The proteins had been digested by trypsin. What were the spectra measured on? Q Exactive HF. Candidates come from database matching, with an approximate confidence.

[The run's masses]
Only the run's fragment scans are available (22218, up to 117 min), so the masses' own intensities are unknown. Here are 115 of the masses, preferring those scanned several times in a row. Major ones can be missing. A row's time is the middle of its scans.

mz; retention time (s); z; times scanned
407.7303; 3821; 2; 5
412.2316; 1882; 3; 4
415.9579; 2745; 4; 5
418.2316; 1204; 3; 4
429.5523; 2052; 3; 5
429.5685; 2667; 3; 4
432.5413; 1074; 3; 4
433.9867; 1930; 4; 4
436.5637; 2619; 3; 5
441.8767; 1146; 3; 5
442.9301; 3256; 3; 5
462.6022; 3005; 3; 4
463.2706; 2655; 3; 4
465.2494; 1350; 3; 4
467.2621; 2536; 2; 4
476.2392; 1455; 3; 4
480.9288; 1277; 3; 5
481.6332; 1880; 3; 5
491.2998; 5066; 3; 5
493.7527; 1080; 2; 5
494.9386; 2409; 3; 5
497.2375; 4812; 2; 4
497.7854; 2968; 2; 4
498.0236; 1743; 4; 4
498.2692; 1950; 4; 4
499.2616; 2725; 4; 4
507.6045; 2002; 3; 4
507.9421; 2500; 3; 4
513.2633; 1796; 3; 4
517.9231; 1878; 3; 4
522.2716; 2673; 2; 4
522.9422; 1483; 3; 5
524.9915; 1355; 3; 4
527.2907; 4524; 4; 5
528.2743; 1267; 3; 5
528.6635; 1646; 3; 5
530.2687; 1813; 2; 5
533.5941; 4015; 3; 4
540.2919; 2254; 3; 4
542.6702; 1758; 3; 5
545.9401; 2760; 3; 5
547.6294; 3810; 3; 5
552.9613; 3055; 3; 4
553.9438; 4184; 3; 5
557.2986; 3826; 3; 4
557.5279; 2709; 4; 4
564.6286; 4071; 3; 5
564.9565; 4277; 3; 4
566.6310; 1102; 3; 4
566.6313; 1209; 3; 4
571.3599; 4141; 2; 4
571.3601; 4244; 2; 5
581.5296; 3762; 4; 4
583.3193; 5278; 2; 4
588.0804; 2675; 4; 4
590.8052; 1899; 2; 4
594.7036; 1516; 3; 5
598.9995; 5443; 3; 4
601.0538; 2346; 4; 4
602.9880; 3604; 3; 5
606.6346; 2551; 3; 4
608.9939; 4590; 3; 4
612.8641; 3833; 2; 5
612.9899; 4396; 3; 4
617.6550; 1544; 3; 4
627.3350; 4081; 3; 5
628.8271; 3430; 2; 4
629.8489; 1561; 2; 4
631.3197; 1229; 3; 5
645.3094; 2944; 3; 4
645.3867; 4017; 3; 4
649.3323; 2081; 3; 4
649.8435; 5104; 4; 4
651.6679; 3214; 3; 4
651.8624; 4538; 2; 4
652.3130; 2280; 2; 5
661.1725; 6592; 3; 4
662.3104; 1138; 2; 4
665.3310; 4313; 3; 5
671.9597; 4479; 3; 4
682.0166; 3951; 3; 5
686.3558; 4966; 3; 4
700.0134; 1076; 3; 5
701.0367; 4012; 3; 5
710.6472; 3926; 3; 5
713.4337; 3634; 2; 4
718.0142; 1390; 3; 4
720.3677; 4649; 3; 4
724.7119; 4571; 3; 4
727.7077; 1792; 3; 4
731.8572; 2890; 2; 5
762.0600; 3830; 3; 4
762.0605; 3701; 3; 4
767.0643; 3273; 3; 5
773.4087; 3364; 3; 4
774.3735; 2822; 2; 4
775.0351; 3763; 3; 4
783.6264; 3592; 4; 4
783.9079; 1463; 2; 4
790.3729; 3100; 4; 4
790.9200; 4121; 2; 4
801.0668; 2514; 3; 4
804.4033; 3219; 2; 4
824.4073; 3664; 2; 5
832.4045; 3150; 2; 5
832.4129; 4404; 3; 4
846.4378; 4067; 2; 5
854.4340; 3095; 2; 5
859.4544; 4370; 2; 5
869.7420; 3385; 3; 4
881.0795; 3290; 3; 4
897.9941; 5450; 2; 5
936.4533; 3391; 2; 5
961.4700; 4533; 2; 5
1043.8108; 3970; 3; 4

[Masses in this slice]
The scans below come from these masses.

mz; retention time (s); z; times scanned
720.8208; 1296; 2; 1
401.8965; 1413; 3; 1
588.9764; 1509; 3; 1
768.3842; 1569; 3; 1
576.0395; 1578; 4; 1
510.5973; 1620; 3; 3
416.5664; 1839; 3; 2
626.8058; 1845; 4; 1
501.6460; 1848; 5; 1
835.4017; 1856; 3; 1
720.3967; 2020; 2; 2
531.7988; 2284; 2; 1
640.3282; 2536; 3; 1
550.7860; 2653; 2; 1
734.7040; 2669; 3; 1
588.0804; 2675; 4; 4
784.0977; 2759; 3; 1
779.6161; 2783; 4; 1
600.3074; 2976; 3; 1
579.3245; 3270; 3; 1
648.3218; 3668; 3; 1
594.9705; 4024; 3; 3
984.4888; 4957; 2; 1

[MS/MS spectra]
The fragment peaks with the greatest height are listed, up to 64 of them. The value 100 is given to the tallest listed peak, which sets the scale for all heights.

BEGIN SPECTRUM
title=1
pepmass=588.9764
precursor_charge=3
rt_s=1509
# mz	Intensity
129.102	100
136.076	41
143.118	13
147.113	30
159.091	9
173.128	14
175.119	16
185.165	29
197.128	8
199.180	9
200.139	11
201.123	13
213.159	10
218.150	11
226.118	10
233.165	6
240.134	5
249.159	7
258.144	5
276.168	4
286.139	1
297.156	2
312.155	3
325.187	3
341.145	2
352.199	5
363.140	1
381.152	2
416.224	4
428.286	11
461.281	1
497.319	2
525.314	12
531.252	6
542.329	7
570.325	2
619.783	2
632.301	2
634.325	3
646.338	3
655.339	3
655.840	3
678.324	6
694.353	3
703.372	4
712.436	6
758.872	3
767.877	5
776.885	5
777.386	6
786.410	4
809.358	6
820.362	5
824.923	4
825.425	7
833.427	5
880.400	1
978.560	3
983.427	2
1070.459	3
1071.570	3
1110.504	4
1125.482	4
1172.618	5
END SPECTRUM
Suggested sequence: VLNEHTTEEGINPIAK (prob. 0.99)
Matched peaks: 147.113 y1 +K, 218.150 y2 +A, 428.286 y4 +PI, 542.329 y5 +N, 712.436 y7 +GI, 1071.570 y10 +TEE, 1172.618 y11 +T, 655.339 y12^2 +H, 776.885 y14^2 +NE, 833.427 y15^2 +L, 213.159 b2 +VL, 297.156 b5^2 +NEH, 694.353 b6 +T, 1110.504 b10, 129.102 y1-H2O, 200.139 y2-H2O, 201.123 y2-NH3, 646.338 y12-H2O^2, 767.877 y14-H2O^2, 777.386 b7-H2O, 185.165 a2, 325.187 int(INP), 363.140 int(NEH-H2O), 381.152 int(NEH), 655.840 y12^2 isotope

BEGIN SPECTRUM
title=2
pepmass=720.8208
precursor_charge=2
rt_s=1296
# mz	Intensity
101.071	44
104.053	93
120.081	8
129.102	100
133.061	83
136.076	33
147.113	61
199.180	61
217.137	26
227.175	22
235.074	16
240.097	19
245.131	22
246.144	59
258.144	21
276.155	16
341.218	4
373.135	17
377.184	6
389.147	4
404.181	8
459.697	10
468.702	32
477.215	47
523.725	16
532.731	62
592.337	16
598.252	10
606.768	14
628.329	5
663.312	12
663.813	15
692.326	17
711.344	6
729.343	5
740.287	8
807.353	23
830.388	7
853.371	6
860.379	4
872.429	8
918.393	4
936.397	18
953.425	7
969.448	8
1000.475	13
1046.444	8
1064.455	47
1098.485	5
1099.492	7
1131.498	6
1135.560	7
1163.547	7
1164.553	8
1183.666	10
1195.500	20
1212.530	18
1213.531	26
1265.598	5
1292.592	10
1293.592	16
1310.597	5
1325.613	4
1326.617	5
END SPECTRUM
Suggested sequence: M(ox)STKEVDEQMIN (prob. 0.85); else M(ox)STKEVDEQMLN (prob. 0.15)
The I/L forms fit the peaks equally well.
Matched peaks (top candidate): 133.061 y1 +N, 246.144 y2 +I, 377.184 y3 +M, 1293.592 y11, 235.074 b2 +M(ox)S, 692.326 b6, 807.353 b7 +D, 404.181 b7^2, 936.397 b8 +E, 468.702 b8^2, 1064.455 b9 +Q, 532.731 b9^2, 1195.500 b10 +M, 598.252 b10^2, 628.329 b6-CH4SO, 918.393 b8-H2O, 459.697 b8-H2O^2, 1046.444 b9-H2O, 523.725 b9-H2O^2, 1131.498 b10-CH4SO, 217.137 int(MI-CO), 245.131 int(MI), 258.144 int(KE), 373.135 int(DEQ), 389.147 int(EQM), 101.071 immonium Q, 104.053 immonium M

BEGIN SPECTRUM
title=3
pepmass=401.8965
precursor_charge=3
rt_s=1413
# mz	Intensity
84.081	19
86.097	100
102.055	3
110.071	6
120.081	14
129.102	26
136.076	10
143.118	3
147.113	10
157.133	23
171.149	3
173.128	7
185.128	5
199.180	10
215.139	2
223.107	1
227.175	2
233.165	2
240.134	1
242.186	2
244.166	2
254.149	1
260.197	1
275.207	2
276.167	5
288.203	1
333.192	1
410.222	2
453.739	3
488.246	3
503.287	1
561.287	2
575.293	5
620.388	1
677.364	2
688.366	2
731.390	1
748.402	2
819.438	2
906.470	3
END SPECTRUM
Suggested sequence: AILSAAC(cam)ELKK (prob. 0.99)
Matched peaks: 147.113 y1 +K, 275.207 y2 +K, 677.364 y5 +C(cam)EL, 748.402 y6 +A, 819.438 y7 +A, 410.222 y7^2, 906.470 y8 +S, 453.739 y8^2, 185.128 b2 +AI, 129.102 y1-H2O, 157.133 a2, 199.180 int(IL-CO), 227.175 int(IL), 242.186 int(LK), 84.081 immonium K-NH3, 86.097 immonium L/I, 102.055 immonium E

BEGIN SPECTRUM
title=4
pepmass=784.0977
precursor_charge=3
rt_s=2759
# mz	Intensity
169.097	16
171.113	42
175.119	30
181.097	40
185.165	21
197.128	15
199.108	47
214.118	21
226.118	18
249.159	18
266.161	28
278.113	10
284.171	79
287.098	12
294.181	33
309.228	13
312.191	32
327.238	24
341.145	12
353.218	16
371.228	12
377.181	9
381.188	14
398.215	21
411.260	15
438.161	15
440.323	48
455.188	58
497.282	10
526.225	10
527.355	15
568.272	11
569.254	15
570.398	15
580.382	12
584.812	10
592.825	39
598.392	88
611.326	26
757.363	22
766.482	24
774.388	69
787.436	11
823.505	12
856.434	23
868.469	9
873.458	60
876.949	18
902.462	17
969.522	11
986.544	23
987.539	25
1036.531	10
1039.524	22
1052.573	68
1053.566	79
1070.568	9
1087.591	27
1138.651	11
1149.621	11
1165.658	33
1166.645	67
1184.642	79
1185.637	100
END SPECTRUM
Suggested sequence: KVVISAPAGN(deam)DLPTIVYNVNHK (prob. 0.90)
Matched peaks: 284.171 y2 +HK, 398.215 y3 +N, 497.282 y4 +V, 611.326 y5 +N, 774.388 y6 +Y, 873.458 y7 +V, 986.544 y8 +I, 1087.591 y9 +T, 1184.642 y10 +P, 592.825 y10^2, 876.949 y16^2, 327.238 b3 +KVV, 440.323 b4 +I, 527.355 b5 +S, 598.392 b6 +A, 766.482 b8 +PA, 823.505 b9 +G, 1053.566 b11 +N(deam)D, 1166.645 b12 +L, 266.161 y2-H2O, 381.188 y3-NH3, 757.363 y6-NH3, 856.434 y7-NH3, 969.522 y8-NH3, 1070.568 y9-NH3, 309.228 b3-H2O, 580.382 b6-H2O, 1036.531 b11-NH3, 1149.621 b12-NH3, 570.398 a6, 1138.651 a12, 169.097 int(AP), 171.113 int(PT-CO), 181.097 int(PT-H2O), 199.108 int(PT), 214.118 int(NV), 226.118 int(PAG), 278.113 int(YN), 294.181 int(LPT-H2O), 312.191 int(LPT), 341.145 int(PAGN(deam)), 371.228 int(VISA), 377.181 int(VYN), 411.260 int(PTIV), 569.254 int(PAGN(deam)DL), 987.539 y8 isotope, 1185.637 y10 isotope

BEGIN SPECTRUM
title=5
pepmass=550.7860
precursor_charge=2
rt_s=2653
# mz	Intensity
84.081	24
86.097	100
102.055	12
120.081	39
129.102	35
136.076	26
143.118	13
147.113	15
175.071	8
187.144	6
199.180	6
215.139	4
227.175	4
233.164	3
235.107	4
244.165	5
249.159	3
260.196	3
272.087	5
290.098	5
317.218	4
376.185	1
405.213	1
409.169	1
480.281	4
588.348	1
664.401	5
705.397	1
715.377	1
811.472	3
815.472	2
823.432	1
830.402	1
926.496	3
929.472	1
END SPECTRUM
Suggested sequence: SSDFLAYGIK (prob. 0.99)
Matched peaks: 147.113 y1 +K, 260.196 y2 +I, 317.218 y3 +G, 480.281 y4 +Y, 664.401 y6 +LA, 811.472 y7 +F, 926.496 y8 +D, 175.071 b2 +SS, 290.098 b3 +D, 129.102 y1-H2O, 272.087 b3-H2O, 235.107 int(AY), 376.185 int(DFL), 405.213 int(LAYG), 84.081 immonium K-NH3, 86.097 immonium L/I, 120.081 immonium F, 136.076 immonium Y

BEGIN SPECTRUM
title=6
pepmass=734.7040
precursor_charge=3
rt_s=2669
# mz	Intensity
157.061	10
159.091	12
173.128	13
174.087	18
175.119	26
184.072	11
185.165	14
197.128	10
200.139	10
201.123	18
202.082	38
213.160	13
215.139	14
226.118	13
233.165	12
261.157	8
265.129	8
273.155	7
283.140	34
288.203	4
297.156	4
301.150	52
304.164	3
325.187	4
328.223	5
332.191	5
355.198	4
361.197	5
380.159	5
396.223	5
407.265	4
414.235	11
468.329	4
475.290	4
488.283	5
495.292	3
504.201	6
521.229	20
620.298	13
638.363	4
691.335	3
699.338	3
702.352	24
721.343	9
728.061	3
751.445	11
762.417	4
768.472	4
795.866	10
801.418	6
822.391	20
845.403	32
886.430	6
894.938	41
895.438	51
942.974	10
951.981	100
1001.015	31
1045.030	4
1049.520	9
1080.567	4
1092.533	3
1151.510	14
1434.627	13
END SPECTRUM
Suggested sequence: NSVLVVRPADAEETTVC(cam)WR (prob. 0.99)
Matched peaks: 175.119 y1 +R, 361.197 y2 +W, 521.229 y3 +C(cam), 620.298 y4 +V, 721.343 y5 +T, 822.391 y6 +T, 1151.510 y9 +AEE, 1434.627 y12 +PAD, 795.866 y13^2 +R, 845.403 y14^2 +V, 894.938 y15^2 +V, 1001.015 y17^2 +VL, 202.082 b2 +NS, 301.150 b3 +V, 414.235 b4 +L, 768.472 b7 +VVR, 504.201 y3-NH3, 886.430 y15-NH3^2, 942.974 y16-NH3^2, 184.072 b2-H2O, 283.140 b3-H2O, 396.223 b4-H2O, 495.292 b5-H2O, 751.445 b7-NH3, 174.087 a2, 273.155 a3, 173.128 int(TV-CO), 185.165 int(VL-CO), 201.123 int(TV), 213.160 int(VL), 468.329 int(LVVR), 159.091 immonium W, 895.438 y15^2 isotope

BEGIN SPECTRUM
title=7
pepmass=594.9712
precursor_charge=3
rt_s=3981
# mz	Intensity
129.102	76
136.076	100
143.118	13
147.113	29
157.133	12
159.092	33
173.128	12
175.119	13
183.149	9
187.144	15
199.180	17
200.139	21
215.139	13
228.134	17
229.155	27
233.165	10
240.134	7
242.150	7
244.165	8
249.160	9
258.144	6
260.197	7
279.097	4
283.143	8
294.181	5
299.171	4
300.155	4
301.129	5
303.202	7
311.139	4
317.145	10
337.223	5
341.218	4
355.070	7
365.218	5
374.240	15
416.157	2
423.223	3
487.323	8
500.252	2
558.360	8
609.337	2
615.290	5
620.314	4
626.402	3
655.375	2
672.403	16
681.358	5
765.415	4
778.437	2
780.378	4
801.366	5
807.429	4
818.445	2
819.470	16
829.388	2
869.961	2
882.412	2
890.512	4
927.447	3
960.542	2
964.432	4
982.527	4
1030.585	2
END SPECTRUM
Suggested sequence: AKNWDWYFNALAGVK (prob. 0.99)
Matched peaks: 147.113 y1 +K, 303.202 y3 +GV, 374.240 y4 +A, 487.323 y5 +L, 244.165 y5^2, 558.360 y6 +A, 672.403 y7 +N, 819.470 y8 +F, 982.527 y9 +Y, 200.139 b2 +AK, 615.290 b5 +NWD, 801.366 b6 +W, 964.432 b7 +Y, 129.102 y1-H2O, 229.155 y2-NH3, 655.375 y7-NH3, 228.134 int(AGV), 242.150 int(LAG), 283.143 int(YF-CO), 299.171 int(NAL), 301.129 int(NW), 311.139 int(YF), 341.218 int(LAGV), 416.157 int(NWD), 136.076 immonium Y, 159.092 immonium W

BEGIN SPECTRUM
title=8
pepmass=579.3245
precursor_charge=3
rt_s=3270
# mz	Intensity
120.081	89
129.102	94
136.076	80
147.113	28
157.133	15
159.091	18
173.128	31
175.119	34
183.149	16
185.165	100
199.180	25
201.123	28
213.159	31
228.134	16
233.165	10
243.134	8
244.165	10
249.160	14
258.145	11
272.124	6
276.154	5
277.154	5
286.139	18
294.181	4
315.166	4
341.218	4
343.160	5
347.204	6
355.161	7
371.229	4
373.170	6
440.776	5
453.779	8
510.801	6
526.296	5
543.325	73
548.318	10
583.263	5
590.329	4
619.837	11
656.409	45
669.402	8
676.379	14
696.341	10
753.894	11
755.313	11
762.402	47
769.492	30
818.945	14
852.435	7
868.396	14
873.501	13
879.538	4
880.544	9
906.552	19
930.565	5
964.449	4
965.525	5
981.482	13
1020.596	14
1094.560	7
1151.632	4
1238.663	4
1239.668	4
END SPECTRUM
Suggested sequence: VLGDLSMNHIIPVATR (prob. 0.99)
Matched peaks: 175.119 y1 +R, 347.204 y3 +AT, 543.325 y5 +PV, 656.409 y6 +I, 769.492 y7 +I, 906.552 y8 +H, 453.779 y8^2, 1020.596 y9 +N, 510.801 y9^2, 1151.632 y10 +M, 1238.663 y11 +S, 619.837 y11^2, 676.379 y12^2 +L, 762.402 y14^2 +GD, 818.945 y15^2 +L, 213.159 b2 +VL, 526.296 y5-NH3, 753.894 y14-NH3^2, 185.165 a2, 173.128 int(LS-CO), 201.123 int(LS), 286.139 int(LGD), 373.170 int(GDLS), 1239.668 y11 isotope

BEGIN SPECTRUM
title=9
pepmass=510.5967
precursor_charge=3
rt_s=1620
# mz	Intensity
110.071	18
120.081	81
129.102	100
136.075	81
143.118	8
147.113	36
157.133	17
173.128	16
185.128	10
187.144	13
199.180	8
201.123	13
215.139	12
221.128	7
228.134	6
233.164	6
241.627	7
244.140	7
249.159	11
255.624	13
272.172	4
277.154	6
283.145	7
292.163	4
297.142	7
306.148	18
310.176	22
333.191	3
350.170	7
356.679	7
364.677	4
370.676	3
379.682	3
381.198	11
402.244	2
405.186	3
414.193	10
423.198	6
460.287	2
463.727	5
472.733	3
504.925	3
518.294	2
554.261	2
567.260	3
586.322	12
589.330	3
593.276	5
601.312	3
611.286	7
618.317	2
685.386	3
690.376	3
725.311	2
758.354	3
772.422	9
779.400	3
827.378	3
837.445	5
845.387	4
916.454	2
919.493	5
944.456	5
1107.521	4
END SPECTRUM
Suggested sequence: HLSWSAYVYYLK (prob. 0.80); else HLSWSAYVYLYK (prob. 0.10)
The order of two neighbouring residues is in doubt.
Matched peaks (top candidate): 147.113 y1 +K, 586.322 y4 +YYL, 685.386 y5 +V, 919.493 y7 +AY, 611.286 b5, 306.148 b5^2, 845.387 b7 +AY, 423.198 b7^2, 944.456 b8 +V, 472.733 b8^2, 1107.521 b9 +Y, 554.261 b9^2, 129.102 y1-H2O, 593.276 b5-H2O, 297.142 b5-H2O^2, 827.378 b7-H2O, 414.193 b7-H2O^2, 463.727 b8-H2O^2, 504.925 precursor-NH3^3, 110.071 immonium H, 136.075 immonium Y

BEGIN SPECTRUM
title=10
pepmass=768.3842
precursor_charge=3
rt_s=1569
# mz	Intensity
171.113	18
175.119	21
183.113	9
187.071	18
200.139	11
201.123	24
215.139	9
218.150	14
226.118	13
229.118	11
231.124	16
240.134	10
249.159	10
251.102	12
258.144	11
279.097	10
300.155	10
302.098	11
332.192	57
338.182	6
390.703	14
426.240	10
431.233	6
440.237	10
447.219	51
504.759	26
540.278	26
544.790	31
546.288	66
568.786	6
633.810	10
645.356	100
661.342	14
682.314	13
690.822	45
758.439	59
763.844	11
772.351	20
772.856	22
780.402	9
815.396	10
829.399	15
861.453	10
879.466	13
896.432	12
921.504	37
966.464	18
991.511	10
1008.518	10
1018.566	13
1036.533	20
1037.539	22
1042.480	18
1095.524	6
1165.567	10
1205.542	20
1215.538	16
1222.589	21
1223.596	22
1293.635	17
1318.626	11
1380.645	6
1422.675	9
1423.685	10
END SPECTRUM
Suggested sequence: IGENKHTVEAGEDYIVVDGQK selected as M+2 (prob. 0.99)
Matched peaks: 332.192 y3 +GQK, 447.219 y4 +D, 546.288 y5 +V, 645.356 y6 +V, 758.439 y7 +I, 921.504 y8 +Y, 1036.533 y9 +D, 1165.567 y10 +E, 1222.589 y11 +G, 1293.635 y12 +A, 1422.675 y13 +E, 171.113 b2 +IG, 300.155 b3 +E, 780.402 b7, 390.703 b7^2, 879.466 b8 +V, 440.237 b8^2, 1008.518 b9 +E, 504.759 b9^2, 540.278 b10^2 +A, 568.786 b11^2 +G, 1380.645 b13 +ED, 690.822 b13^2, 772.351 b14^2 +Y, 258.144 y2-NH3, 661.342 b6-H2O, 861.453 b8-H2O, 431.233 b8-H2O^2, 682.314 b13-NH3^2, 763.844 b14-NH3^2, 183.113 int(TV-H2O), 187.071 int(GE), 201.123 int(TV), 229.118 int(VE), 251.102 int(DY-CO), 279.097 int(DY), 302.098 int(GED), 338.182 int(HTV), 772.856 b14^2 isotope, 1037.539 y9 isotope, 1223.596 y11 isotope, 1423.685 y13 isotope

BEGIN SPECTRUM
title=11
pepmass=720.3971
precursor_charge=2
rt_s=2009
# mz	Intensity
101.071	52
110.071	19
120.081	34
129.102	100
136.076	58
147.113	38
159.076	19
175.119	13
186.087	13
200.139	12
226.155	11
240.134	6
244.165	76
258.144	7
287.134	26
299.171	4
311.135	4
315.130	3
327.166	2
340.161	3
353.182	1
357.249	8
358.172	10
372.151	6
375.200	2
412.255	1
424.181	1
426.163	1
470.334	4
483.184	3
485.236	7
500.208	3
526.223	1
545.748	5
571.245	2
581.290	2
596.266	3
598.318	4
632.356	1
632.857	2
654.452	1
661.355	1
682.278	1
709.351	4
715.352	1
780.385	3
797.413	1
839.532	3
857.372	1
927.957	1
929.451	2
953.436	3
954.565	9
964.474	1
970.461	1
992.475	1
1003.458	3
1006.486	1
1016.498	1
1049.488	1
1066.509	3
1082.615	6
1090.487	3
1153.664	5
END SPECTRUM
Suggested sequence: TGQAQDANAILIPK (prob. 0.99)
Matched peaks: 147.113 y1 +K, 244.165 y2 +P, 357.249 y3 +I, 470.334 y4 +L, 654.452 y6 +AI, 839.532 y8 +AN, 954.565 y9 +D, 1082.615 y10 +Q, 1153.664 y11 +A, 159.076 b2 +TG, 287.134 b3 +Q, 358.172 b4 +A, 857.372 b9, 970.461 b10 +I, 129.102 y1-H2O, 226.155 y2-H2O, 632.356 y12-H2O^2, 661.355 y13-NH3^2, 340.161 b4-H2O, 953.436 b10-NH3, 1066.509 b11-NH3, 299.171 int(NAI), 315.130 int(AQD), 372.151 int(DANA), 412.255 int(NAIL), 101.071 immonium Q, 632.857 y12-H2O^2 isotope

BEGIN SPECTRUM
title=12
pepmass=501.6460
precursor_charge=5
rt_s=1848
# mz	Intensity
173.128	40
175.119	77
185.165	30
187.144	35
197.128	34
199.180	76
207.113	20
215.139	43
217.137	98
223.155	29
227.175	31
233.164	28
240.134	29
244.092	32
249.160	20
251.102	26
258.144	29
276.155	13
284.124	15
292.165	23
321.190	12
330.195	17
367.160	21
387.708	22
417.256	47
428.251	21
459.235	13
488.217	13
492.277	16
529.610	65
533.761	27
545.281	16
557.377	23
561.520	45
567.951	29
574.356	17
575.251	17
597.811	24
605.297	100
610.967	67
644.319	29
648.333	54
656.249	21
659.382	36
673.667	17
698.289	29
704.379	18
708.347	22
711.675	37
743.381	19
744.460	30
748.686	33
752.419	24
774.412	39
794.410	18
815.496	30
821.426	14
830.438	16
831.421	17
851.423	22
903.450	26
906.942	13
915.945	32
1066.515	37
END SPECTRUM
Suggested sequence: IMQDSVEDYKTKYEDEINKR (prob. 0.99)
Matched peaks: 175.119 y1 +R, 417.256 y3 +NK, 659.382 y5 +EI, 330.195 y5^2, 774.412 y6 +D, 387.708 y6^2, 903.450 y7 +E, 1066.515 y8 +Y, 533.761 y8^2, 597.811 y9^2 +K, 648.333 y10^2 +T, 529.610 y12^3 +YK, 851.423 y13^2 +D, 567.951 y13^3, 915.945 y14^2 +E, 610.967 y14^3, 488.217 b4, 575.251 b5 +S, 321.190 y5-H2O^2, 906.942 y14-H2O^2, 217.137 a2

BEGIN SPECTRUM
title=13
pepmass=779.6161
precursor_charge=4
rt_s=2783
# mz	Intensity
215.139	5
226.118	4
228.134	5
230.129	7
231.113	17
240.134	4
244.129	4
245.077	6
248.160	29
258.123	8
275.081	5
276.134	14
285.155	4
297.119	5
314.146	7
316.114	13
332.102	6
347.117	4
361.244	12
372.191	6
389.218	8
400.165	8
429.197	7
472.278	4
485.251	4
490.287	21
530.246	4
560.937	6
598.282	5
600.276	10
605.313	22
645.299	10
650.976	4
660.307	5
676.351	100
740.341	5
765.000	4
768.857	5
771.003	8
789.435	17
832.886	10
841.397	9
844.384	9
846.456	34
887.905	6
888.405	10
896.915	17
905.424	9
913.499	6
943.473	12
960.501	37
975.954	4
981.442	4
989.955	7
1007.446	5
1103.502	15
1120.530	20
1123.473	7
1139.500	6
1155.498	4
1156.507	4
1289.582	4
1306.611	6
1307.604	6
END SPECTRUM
Suggested sequence: none found

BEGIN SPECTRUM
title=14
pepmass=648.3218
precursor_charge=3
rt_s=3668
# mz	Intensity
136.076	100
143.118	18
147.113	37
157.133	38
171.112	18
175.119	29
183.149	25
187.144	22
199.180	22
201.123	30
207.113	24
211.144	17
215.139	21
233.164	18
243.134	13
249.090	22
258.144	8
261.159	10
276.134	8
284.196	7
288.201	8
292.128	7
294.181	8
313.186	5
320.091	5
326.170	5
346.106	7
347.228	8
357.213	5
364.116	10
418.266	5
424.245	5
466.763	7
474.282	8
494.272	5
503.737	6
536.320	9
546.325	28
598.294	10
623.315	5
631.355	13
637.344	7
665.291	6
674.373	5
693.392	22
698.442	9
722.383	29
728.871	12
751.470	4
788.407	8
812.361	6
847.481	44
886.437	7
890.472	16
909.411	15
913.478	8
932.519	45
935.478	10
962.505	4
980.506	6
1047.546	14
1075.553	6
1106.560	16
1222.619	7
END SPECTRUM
Suggested sequence: FLLHYNFPPFC(cam)TGEAK selected as M+2 (prob. 0.99)
Matched peaks: 147.113 y1 +K, 665.291 y6, 812.361 y7 +F, 909.411 y8 +P, 503.737 y9^2 +P, 261.159 b2 +FL, 788.407 b6, 935.478 b7 +F, 201.123 y2-NH3, 233.164 a2, 136.076 immonium Y

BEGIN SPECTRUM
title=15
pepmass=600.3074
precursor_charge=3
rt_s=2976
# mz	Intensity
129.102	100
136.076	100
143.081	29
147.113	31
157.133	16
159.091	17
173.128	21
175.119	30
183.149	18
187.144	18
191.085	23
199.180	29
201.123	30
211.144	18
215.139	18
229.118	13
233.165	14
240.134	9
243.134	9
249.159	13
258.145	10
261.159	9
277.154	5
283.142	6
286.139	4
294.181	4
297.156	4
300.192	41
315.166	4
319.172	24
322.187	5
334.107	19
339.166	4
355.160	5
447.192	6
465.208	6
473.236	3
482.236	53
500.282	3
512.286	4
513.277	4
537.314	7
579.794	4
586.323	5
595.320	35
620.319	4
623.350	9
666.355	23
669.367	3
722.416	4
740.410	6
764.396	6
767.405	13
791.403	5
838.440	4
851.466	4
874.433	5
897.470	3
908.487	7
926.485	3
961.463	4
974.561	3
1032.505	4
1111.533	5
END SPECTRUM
Suggested sequence: SMDILKDASATAIYGSR (prob. 0.99)
Matched peaks: 175.119 y1 +R, 319.172 y3 +GS, 482.236 y4 +Y, 595.320 y5 +I, 666.355 y6 +A, 767.405 y7 +T, 838.440 y8 +A, 1111.533 y11 +DAS, 620.319 y12^2 +K, 334.107 b3 +SMD, 447.192 b4 +I, 874.433 b8, 961.463 b9 +S, 1032.505 b10 +A, 465.208 y4-NH3, 191.085 a2, 315.166 int(KDA), 136.076 immonium Y

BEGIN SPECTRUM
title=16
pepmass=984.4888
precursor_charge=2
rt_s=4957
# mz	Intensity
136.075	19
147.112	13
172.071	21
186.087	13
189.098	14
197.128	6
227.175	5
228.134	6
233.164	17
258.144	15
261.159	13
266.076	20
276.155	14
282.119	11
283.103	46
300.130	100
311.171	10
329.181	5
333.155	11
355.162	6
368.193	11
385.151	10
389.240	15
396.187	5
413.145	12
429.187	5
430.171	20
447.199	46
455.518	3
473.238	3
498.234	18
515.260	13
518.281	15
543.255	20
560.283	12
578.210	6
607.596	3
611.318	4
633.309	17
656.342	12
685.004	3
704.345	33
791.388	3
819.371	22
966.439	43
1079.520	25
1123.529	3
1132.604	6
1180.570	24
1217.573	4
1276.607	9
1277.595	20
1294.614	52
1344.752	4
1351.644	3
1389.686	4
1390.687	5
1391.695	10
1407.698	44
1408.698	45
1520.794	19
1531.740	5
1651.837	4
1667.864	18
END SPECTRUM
Suggested sequence: NGQFLLNTIFDADELEK selected as M+1 (prob. 0.99)
Matched peaks: 147.112 y1 +K, 276.155 y2 +E, 389.240 y3 +L, 518.281 y4 +E, 633.309 y5 +D, 704.345 y6 +A, 819.371 y7 +D, 966.439 y8 +F, 1079.520 y9 +I, 1180.570 y10 +T, 1294.614 y11 +N, 1407.698 y12 +L, 1520.794 y13 +L, 1667.864 y14 +F, 172.071 b2 +NG, 300.130 b3 +Q, 447.199 b4 +F, 560.283 b5 +L, 258.144 y2-H2O, 1276.607 y11-H2O, 1277.595 y11-NH3, 1389.686 y12-H2O, 282.119 b3-H2O, 283.103 b3-NH3, 429.187 b4-H2O, 430.171 b4-NH3, 543.255 b5-NH3, 656.342 b6-NH3, 186.087 int(GQ), 227.175 int(LL), 228.134 int(LN), 233.164 int(FL-CO), 261.159 int(FL), 311.171 int(LNT-H2O), 329.181 int(LNT), 333.155 int(GQF), 1390.687 y12-H2O isotope, 1408.698 y12 isotope

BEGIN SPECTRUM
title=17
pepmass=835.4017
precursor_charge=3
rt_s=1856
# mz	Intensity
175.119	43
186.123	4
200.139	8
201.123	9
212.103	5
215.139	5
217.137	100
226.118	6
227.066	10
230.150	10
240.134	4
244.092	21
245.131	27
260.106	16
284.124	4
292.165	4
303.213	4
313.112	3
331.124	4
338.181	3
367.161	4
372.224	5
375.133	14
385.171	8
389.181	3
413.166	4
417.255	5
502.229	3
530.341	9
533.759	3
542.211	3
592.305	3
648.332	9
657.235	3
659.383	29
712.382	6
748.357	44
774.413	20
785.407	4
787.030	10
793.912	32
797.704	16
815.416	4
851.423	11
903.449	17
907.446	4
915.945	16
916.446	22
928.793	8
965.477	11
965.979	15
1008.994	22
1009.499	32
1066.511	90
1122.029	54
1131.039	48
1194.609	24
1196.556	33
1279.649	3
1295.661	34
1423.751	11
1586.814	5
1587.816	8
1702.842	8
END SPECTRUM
Same neutral mass as scan 12, in a different charge state and at about the same time. The peaks in common include that scan's y5, y6, y7, y8, y8^2, y10^2, y13^2 and y14^2.
Suggested sequence: IMQDSVEDYKTKYEDEINKR (prob. 0.99)
Matched peaks: 175.119 y1 +R, 303.213 y2 +K, 417.255 y3 +N, 530.341 y4 +I, 659.383 y5 +E, 774.413 y6 +D, 903.449 y7 +E, 1066.511 y8 +Y, 533.759 y8^2, 1194.609 y9 +K, 1295.661 y10 +T, 648.332 y10^2, 1423.751 y11 +K, 712.382 y11^2, 1586.814 y12 +Y, 793.912 y12^2, 851.423 y13^2 +D, 915.945 y14^2 +E, 965.477 y15^2 +V, 1008.994 y16^2 +S, 797.704 y19^3 +MQD, 245.131 b2 +IM, 1122.029 y18-NH3^2, 217.137 a2, 230.150 int(KT), 244.092 int(QD), 260.106 int(MQ), 292.165 int(YK), 313.112 int(QDS-H2O), 331.124 int(QDS), 375.133 int(MQD), 916.446 y14^2 isotope, 965.979 y15^2 isotope, 1009.499 y16^2 isotope, 1587.816 y12 isotope

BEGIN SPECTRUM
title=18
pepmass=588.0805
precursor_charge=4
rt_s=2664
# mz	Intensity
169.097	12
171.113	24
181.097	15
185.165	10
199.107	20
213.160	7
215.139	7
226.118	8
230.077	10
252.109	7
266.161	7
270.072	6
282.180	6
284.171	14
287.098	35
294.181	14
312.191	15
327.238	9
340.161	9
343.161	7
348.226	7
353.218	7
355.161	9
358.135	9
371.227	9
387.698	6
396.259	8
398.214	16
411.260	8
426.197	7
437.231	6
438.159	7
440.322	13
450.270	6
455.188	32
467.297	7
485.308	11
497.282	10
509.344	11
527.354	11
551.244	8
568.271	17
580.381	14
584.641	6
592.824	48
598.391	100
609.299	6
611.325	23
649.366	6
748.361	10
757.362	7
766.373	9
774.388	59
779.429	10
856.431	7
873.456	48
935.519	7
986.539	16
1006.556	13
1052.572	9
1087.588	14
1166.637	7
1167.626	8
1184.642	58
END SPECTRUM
Compared with scan 4, the neutral mass is about 0.98 Da lighter. The peaks in common include scan 4's y4, y5, y6, y7, y8, y9, y10 and y10^2. Shifted by that mass: that scan's b11 to 1052.572.
Suggested sequence: KVVISAPAGNDLPTIVYNVNHK (prob. 0.99)
Matched peaks: 284.171 y2 +HK, 398.214 y3 +N, 497.282 y4 +V, 611.325 y5 +N, 774.388 y6 +Y, 387.698 y6^2, 873.456 y7 +V, 437.231 y7^2, 986.539 y8 +I, 1087.588 y9 +T, 1184.642 y10 +P, 592.824 y10^2, 649.366 y11^2 +L, 584.641 y16^3, 327.238 b3 +KVV, 440.322 b4 +I, 527.354 b5 +S, 598.391 b6 +A, 348.226 b7^2 +P, 1052.572 b11, 266.161 y2-H2O, 757.362 y6-NH3, 856.431 y7-NH3, 1166.637 y10-H2O, 509.344 b5-H2O, 580.381 b6-H2O, 169.097 int(AP), 171.113 int(PT-CO), 181.097 int(PT-H2O), 185.165 int(VI-CO), 199.107 int(PT), 213.160 int(VI), 215.139 int(TI), 226.118 int(PAG), 230.077 int(ND), 252.109 int(NH), 287.098 int(GND), 294.181 int(LPT-H2O), 312.191 int(LPT), 340.161 int(PAGN), 343.161 int(NDL), 358.135 int(AGND), 371.227 int(VISA), 411.260 int(PTIV), 455.188 int(PAGND), 568.271 int(PAGNDL)

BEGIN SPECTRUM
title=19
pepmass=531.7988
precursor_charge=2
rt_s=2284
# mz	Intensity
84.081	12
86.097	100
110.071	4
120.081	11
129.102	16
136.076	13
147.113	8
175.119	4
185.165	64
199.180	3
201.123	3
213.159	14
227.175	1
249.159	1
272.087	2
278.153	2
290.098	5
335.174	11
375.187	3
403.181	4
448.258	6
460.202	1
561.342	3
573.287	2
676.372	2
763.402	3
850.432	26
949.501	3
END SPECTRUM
Suggested sequence: LVSSDIIGMK (prob. 0.99)
Matched peaks: 147.113 y1 +K, 278.153 y2 +M, 335.174 y3 +G, 448.258 y4 +I, 561.342 y5 +I, 676.372 y6 +D, 763.402 y7 +S, 850.432 y8 +S, 949.501 y9 +V, 213.159 b2 +LV, 129.102 y1-H2O, 185.165 a2, 199.180 int(II-CO), 227.175 int(II), 272.087 int(SSD-H2O), 290.098 int(SSD), 403.181 int(SSDI), 84.081 immonium K-NH3, 86.097 immonium L/I

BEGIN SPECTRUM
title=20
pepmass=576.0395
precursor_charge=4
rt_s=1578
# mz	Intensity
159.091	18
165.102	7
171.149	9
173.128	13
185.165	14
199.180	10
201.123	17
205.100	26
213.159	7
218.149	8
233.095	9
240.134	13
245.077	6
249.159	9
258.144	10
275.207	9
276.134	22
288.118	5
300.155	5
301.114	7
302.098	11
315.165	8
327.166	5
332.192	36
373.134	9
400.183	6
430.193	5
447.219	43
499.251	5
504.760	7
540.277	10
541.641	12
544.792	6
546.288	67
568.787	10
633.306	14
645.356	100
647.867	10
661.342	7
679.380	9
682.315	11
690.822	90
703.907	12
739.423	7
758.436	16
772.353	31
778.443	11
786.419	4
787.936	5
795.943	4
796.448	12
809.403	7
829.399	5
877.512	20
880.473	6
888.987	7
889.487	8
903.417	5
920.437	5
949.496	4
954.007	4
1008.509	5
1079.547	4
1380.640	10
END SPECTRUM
Suggested sequence: IGENKHTVEAGEDYIVVDGQK (prob. 0.99)
Matched peaks: 332.192 y3 +GQK, 447.219 y4 +D, 546.288 y5 +V, 645.356 y6 +V, 758.436 y7 +I, 300.155 b3 +IGE, 1008.509 b9, 504.760 b9^2, 1079.547 b10 +A, 540.277 b10^2, 568.787 b11^2 +G, 633.306 b12^2 +E, 1380.640 b13 +D, 690.822 b13^2, 772.353 b14^2 +Y, 258.144 y2-NH3, 315.165 y3-NH3, 430.193 y4-NH3, 661.342 b6-H2O, 682.315 b13-NH3^2, 173.128 int(TV-CO), 185.165 int(IV-CO), 201.123 int(TV), 213.159 int(IV), 245.077 int(ED), 301.114 int(GEN), 302.098 int(GED), 373.134 int(AGED), 400.183 int(VDGQ)

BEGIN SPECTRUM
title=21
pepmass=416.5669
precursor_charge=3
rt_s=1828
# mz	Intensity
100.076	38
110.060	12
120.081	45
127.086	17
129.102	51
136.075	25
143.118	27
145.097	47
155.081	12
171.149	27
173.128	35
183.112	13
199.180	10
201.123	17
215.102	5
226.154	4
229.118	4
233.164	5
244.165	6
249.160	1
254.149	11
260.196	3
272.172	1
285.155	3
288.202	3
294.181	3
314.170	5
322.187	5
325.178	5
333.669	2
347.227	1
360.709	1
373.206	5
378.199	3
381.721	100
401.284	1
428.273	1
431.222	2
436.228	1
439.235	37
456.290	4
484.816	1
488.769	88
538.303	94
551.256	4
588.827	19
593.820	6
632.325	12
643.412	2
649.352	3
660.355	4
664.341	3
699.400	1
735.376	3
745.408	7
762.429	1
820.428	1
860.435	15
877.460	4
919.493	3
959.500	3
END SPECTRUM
Suggested sequence: ATVVDLGNRFR (prob. 0.99)
Matched peaks: 322.187 y2 +FR, 649.352 y5 +GNR, 325.178 y5^2, 762.429 y6 +L, 381.721 y6^2, 877.460 y7 +D, 439.235 y7^2, 488.769 y8^2 +V, 538.303 y9^2 +V, 588.827 y10^2 +T, 632.325 y5-NH3, 745.408 y6-NH3, 373.206 y6-NH3^2, 860.435 y7-NH3, 959.500 y8-NH3, 155.081 b2-H2O, 254.149 b3-H2O, 145.097 a2, 244.165 a3, 173.128 int(TV-CO), 183.112 int(TV-H2O), 201.123 int(TV), 215.102 int(VD), 229.118 int(DL), 285.155 int(LGN), 314.170 int(VVD), 120.081 immonium F

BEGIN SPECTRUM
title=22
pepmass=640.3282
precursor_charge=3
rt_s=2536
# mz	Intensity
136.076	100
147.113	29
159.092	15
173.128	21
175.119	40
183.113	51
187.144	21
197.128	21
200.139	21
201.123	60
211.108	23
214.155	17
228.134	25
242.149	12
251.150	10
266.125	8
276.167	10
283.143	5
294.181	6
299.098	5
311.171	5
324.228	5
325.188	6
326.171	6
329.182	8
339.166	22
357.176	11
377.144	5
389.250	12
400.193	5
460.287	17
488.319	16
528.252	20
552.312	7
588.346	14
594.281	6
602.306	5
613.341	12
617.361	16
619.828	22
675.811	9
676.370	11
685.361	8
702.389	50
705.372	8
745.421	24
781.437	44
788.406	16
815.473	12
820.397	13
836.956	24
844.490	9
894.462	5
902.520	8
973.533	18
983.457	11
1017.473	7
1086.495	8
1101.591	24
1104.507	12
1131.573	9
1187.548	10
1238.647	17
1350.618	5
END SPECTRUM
Suggested sequence: DRQQLFNDSLNQTLAR (prob. 0.99)
Matched peaks: 175.119 y1 +R, 460.287 y4 +TLA, 588.346 y5 +Q, 702.389 y6 +N, 815.473 y7 +L, 1131.573 y10 +NDS, 400.193 b3 +DRQ, 528.252 b4 +Q, 788.406 b6 +LF, 1017.473 b8 +ND, 1104.507 b9 +S, 685.361 y6-NH3, 1086.495 b9-H2O, 377.144 int(FND)

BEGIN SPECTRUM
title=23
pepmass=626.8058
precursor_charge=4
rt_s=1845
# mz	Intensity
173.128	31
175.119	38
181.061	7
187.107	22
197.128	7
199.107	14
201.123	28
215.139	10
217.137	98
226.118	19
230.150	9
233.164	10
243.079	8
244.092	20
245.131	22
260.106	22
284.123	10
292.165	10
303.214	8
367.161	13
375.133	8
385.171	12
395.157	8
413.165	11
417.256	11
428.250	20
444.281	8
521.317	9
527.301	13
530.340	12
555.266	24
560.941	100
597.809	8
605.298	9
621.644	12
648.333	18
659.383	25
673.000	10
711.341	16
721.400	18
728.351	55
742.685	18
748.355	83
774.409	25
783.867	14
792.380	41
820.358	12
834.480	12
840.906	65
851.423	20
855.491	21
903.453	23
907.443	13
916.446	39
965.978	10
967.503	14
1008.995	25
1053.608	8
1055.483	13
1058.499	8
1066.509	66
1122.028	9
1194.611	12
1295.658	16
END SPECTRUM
Same neutral mass as scan 12, at another charge and at about the same time. Shared peaks include scan 12's y3, y5, y6, y7, y8, y9^2, y10^2 and y13^2.
Suggested sequence: IMQDSVEDYKTKYEDEINKR (prob. 0.99)
Matched peaks: 175.119 y1 +R, 303.214 y2 +K, 417.256 y3 +N, 530.340 y4 +I, 659.383 y5 +E, 774.409 y6 +D, 903.453 y7 +E, 1066.509 y8 +Y, 1194.611 y9 +K, 597.809 y9^2, 1295.658 y10 +T, 648.333 y10^2, 851.423 y13^2 +DYK, 1008.995 y16^2 +SVE, 673.000 y16^3, 711.341 y17^3 +D, 245.131 b2 +IM, 1122.028 y18-NH3^2, 792.380 b13-H2O^2, 217.137 a2, 375.133 int(MQD)

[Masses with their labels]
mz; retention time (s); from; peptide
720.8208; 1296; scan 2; M(ox)STKEVDEQMIN
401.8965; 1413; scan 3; AILSAAC(cam)ELKK
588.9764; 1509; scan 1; VLNEHTTEEGINPIAK
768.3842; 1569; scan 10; IGENKHTVEAGEDYIVVDGQK selected as M+2
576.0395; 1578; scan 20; IGENKHTVEAGEDYIVVDGQK
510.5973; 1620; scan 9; HLSWSAYVYYLK (uncertain)
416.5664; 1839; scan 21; ATVVDLGNRFR
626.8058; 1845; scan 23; IMQDSVEDYKTKYEDEINKR
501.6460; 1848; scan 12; IMQDSVEDYKTKYEDEINKR
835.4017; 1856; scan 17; IMQDSVEDYKTKYEDEINKR
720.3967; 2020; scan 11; TGQAQDANAILIPK
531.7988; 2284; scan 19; LVSSDIIGMK
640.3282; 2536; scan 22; DRQQLFNDSLNQTLAR
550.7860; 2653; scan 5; SSDFLAYGIK
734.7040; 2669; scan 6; NSVLVVRPADAEETTVC(cam)WR
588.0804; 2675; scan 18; KVVISAPAGNDLPTIVYNVNHK
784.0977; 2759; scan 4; KVVISAPAGN(deam)DLPTIVYNVNHK
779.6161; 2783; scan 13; no label
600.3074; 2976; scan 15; SMDILKDASATAIYGSR
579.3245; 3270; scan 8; VLGDLSMNHIIPVATR
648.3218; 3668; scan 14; FLLHYNFPPFC(cam)TGEAK selected as M+2
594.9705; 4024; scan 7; AKNWDWYFNALAGVK
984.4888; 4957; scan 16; NGQFLLNTIFDADELEK selected as M+1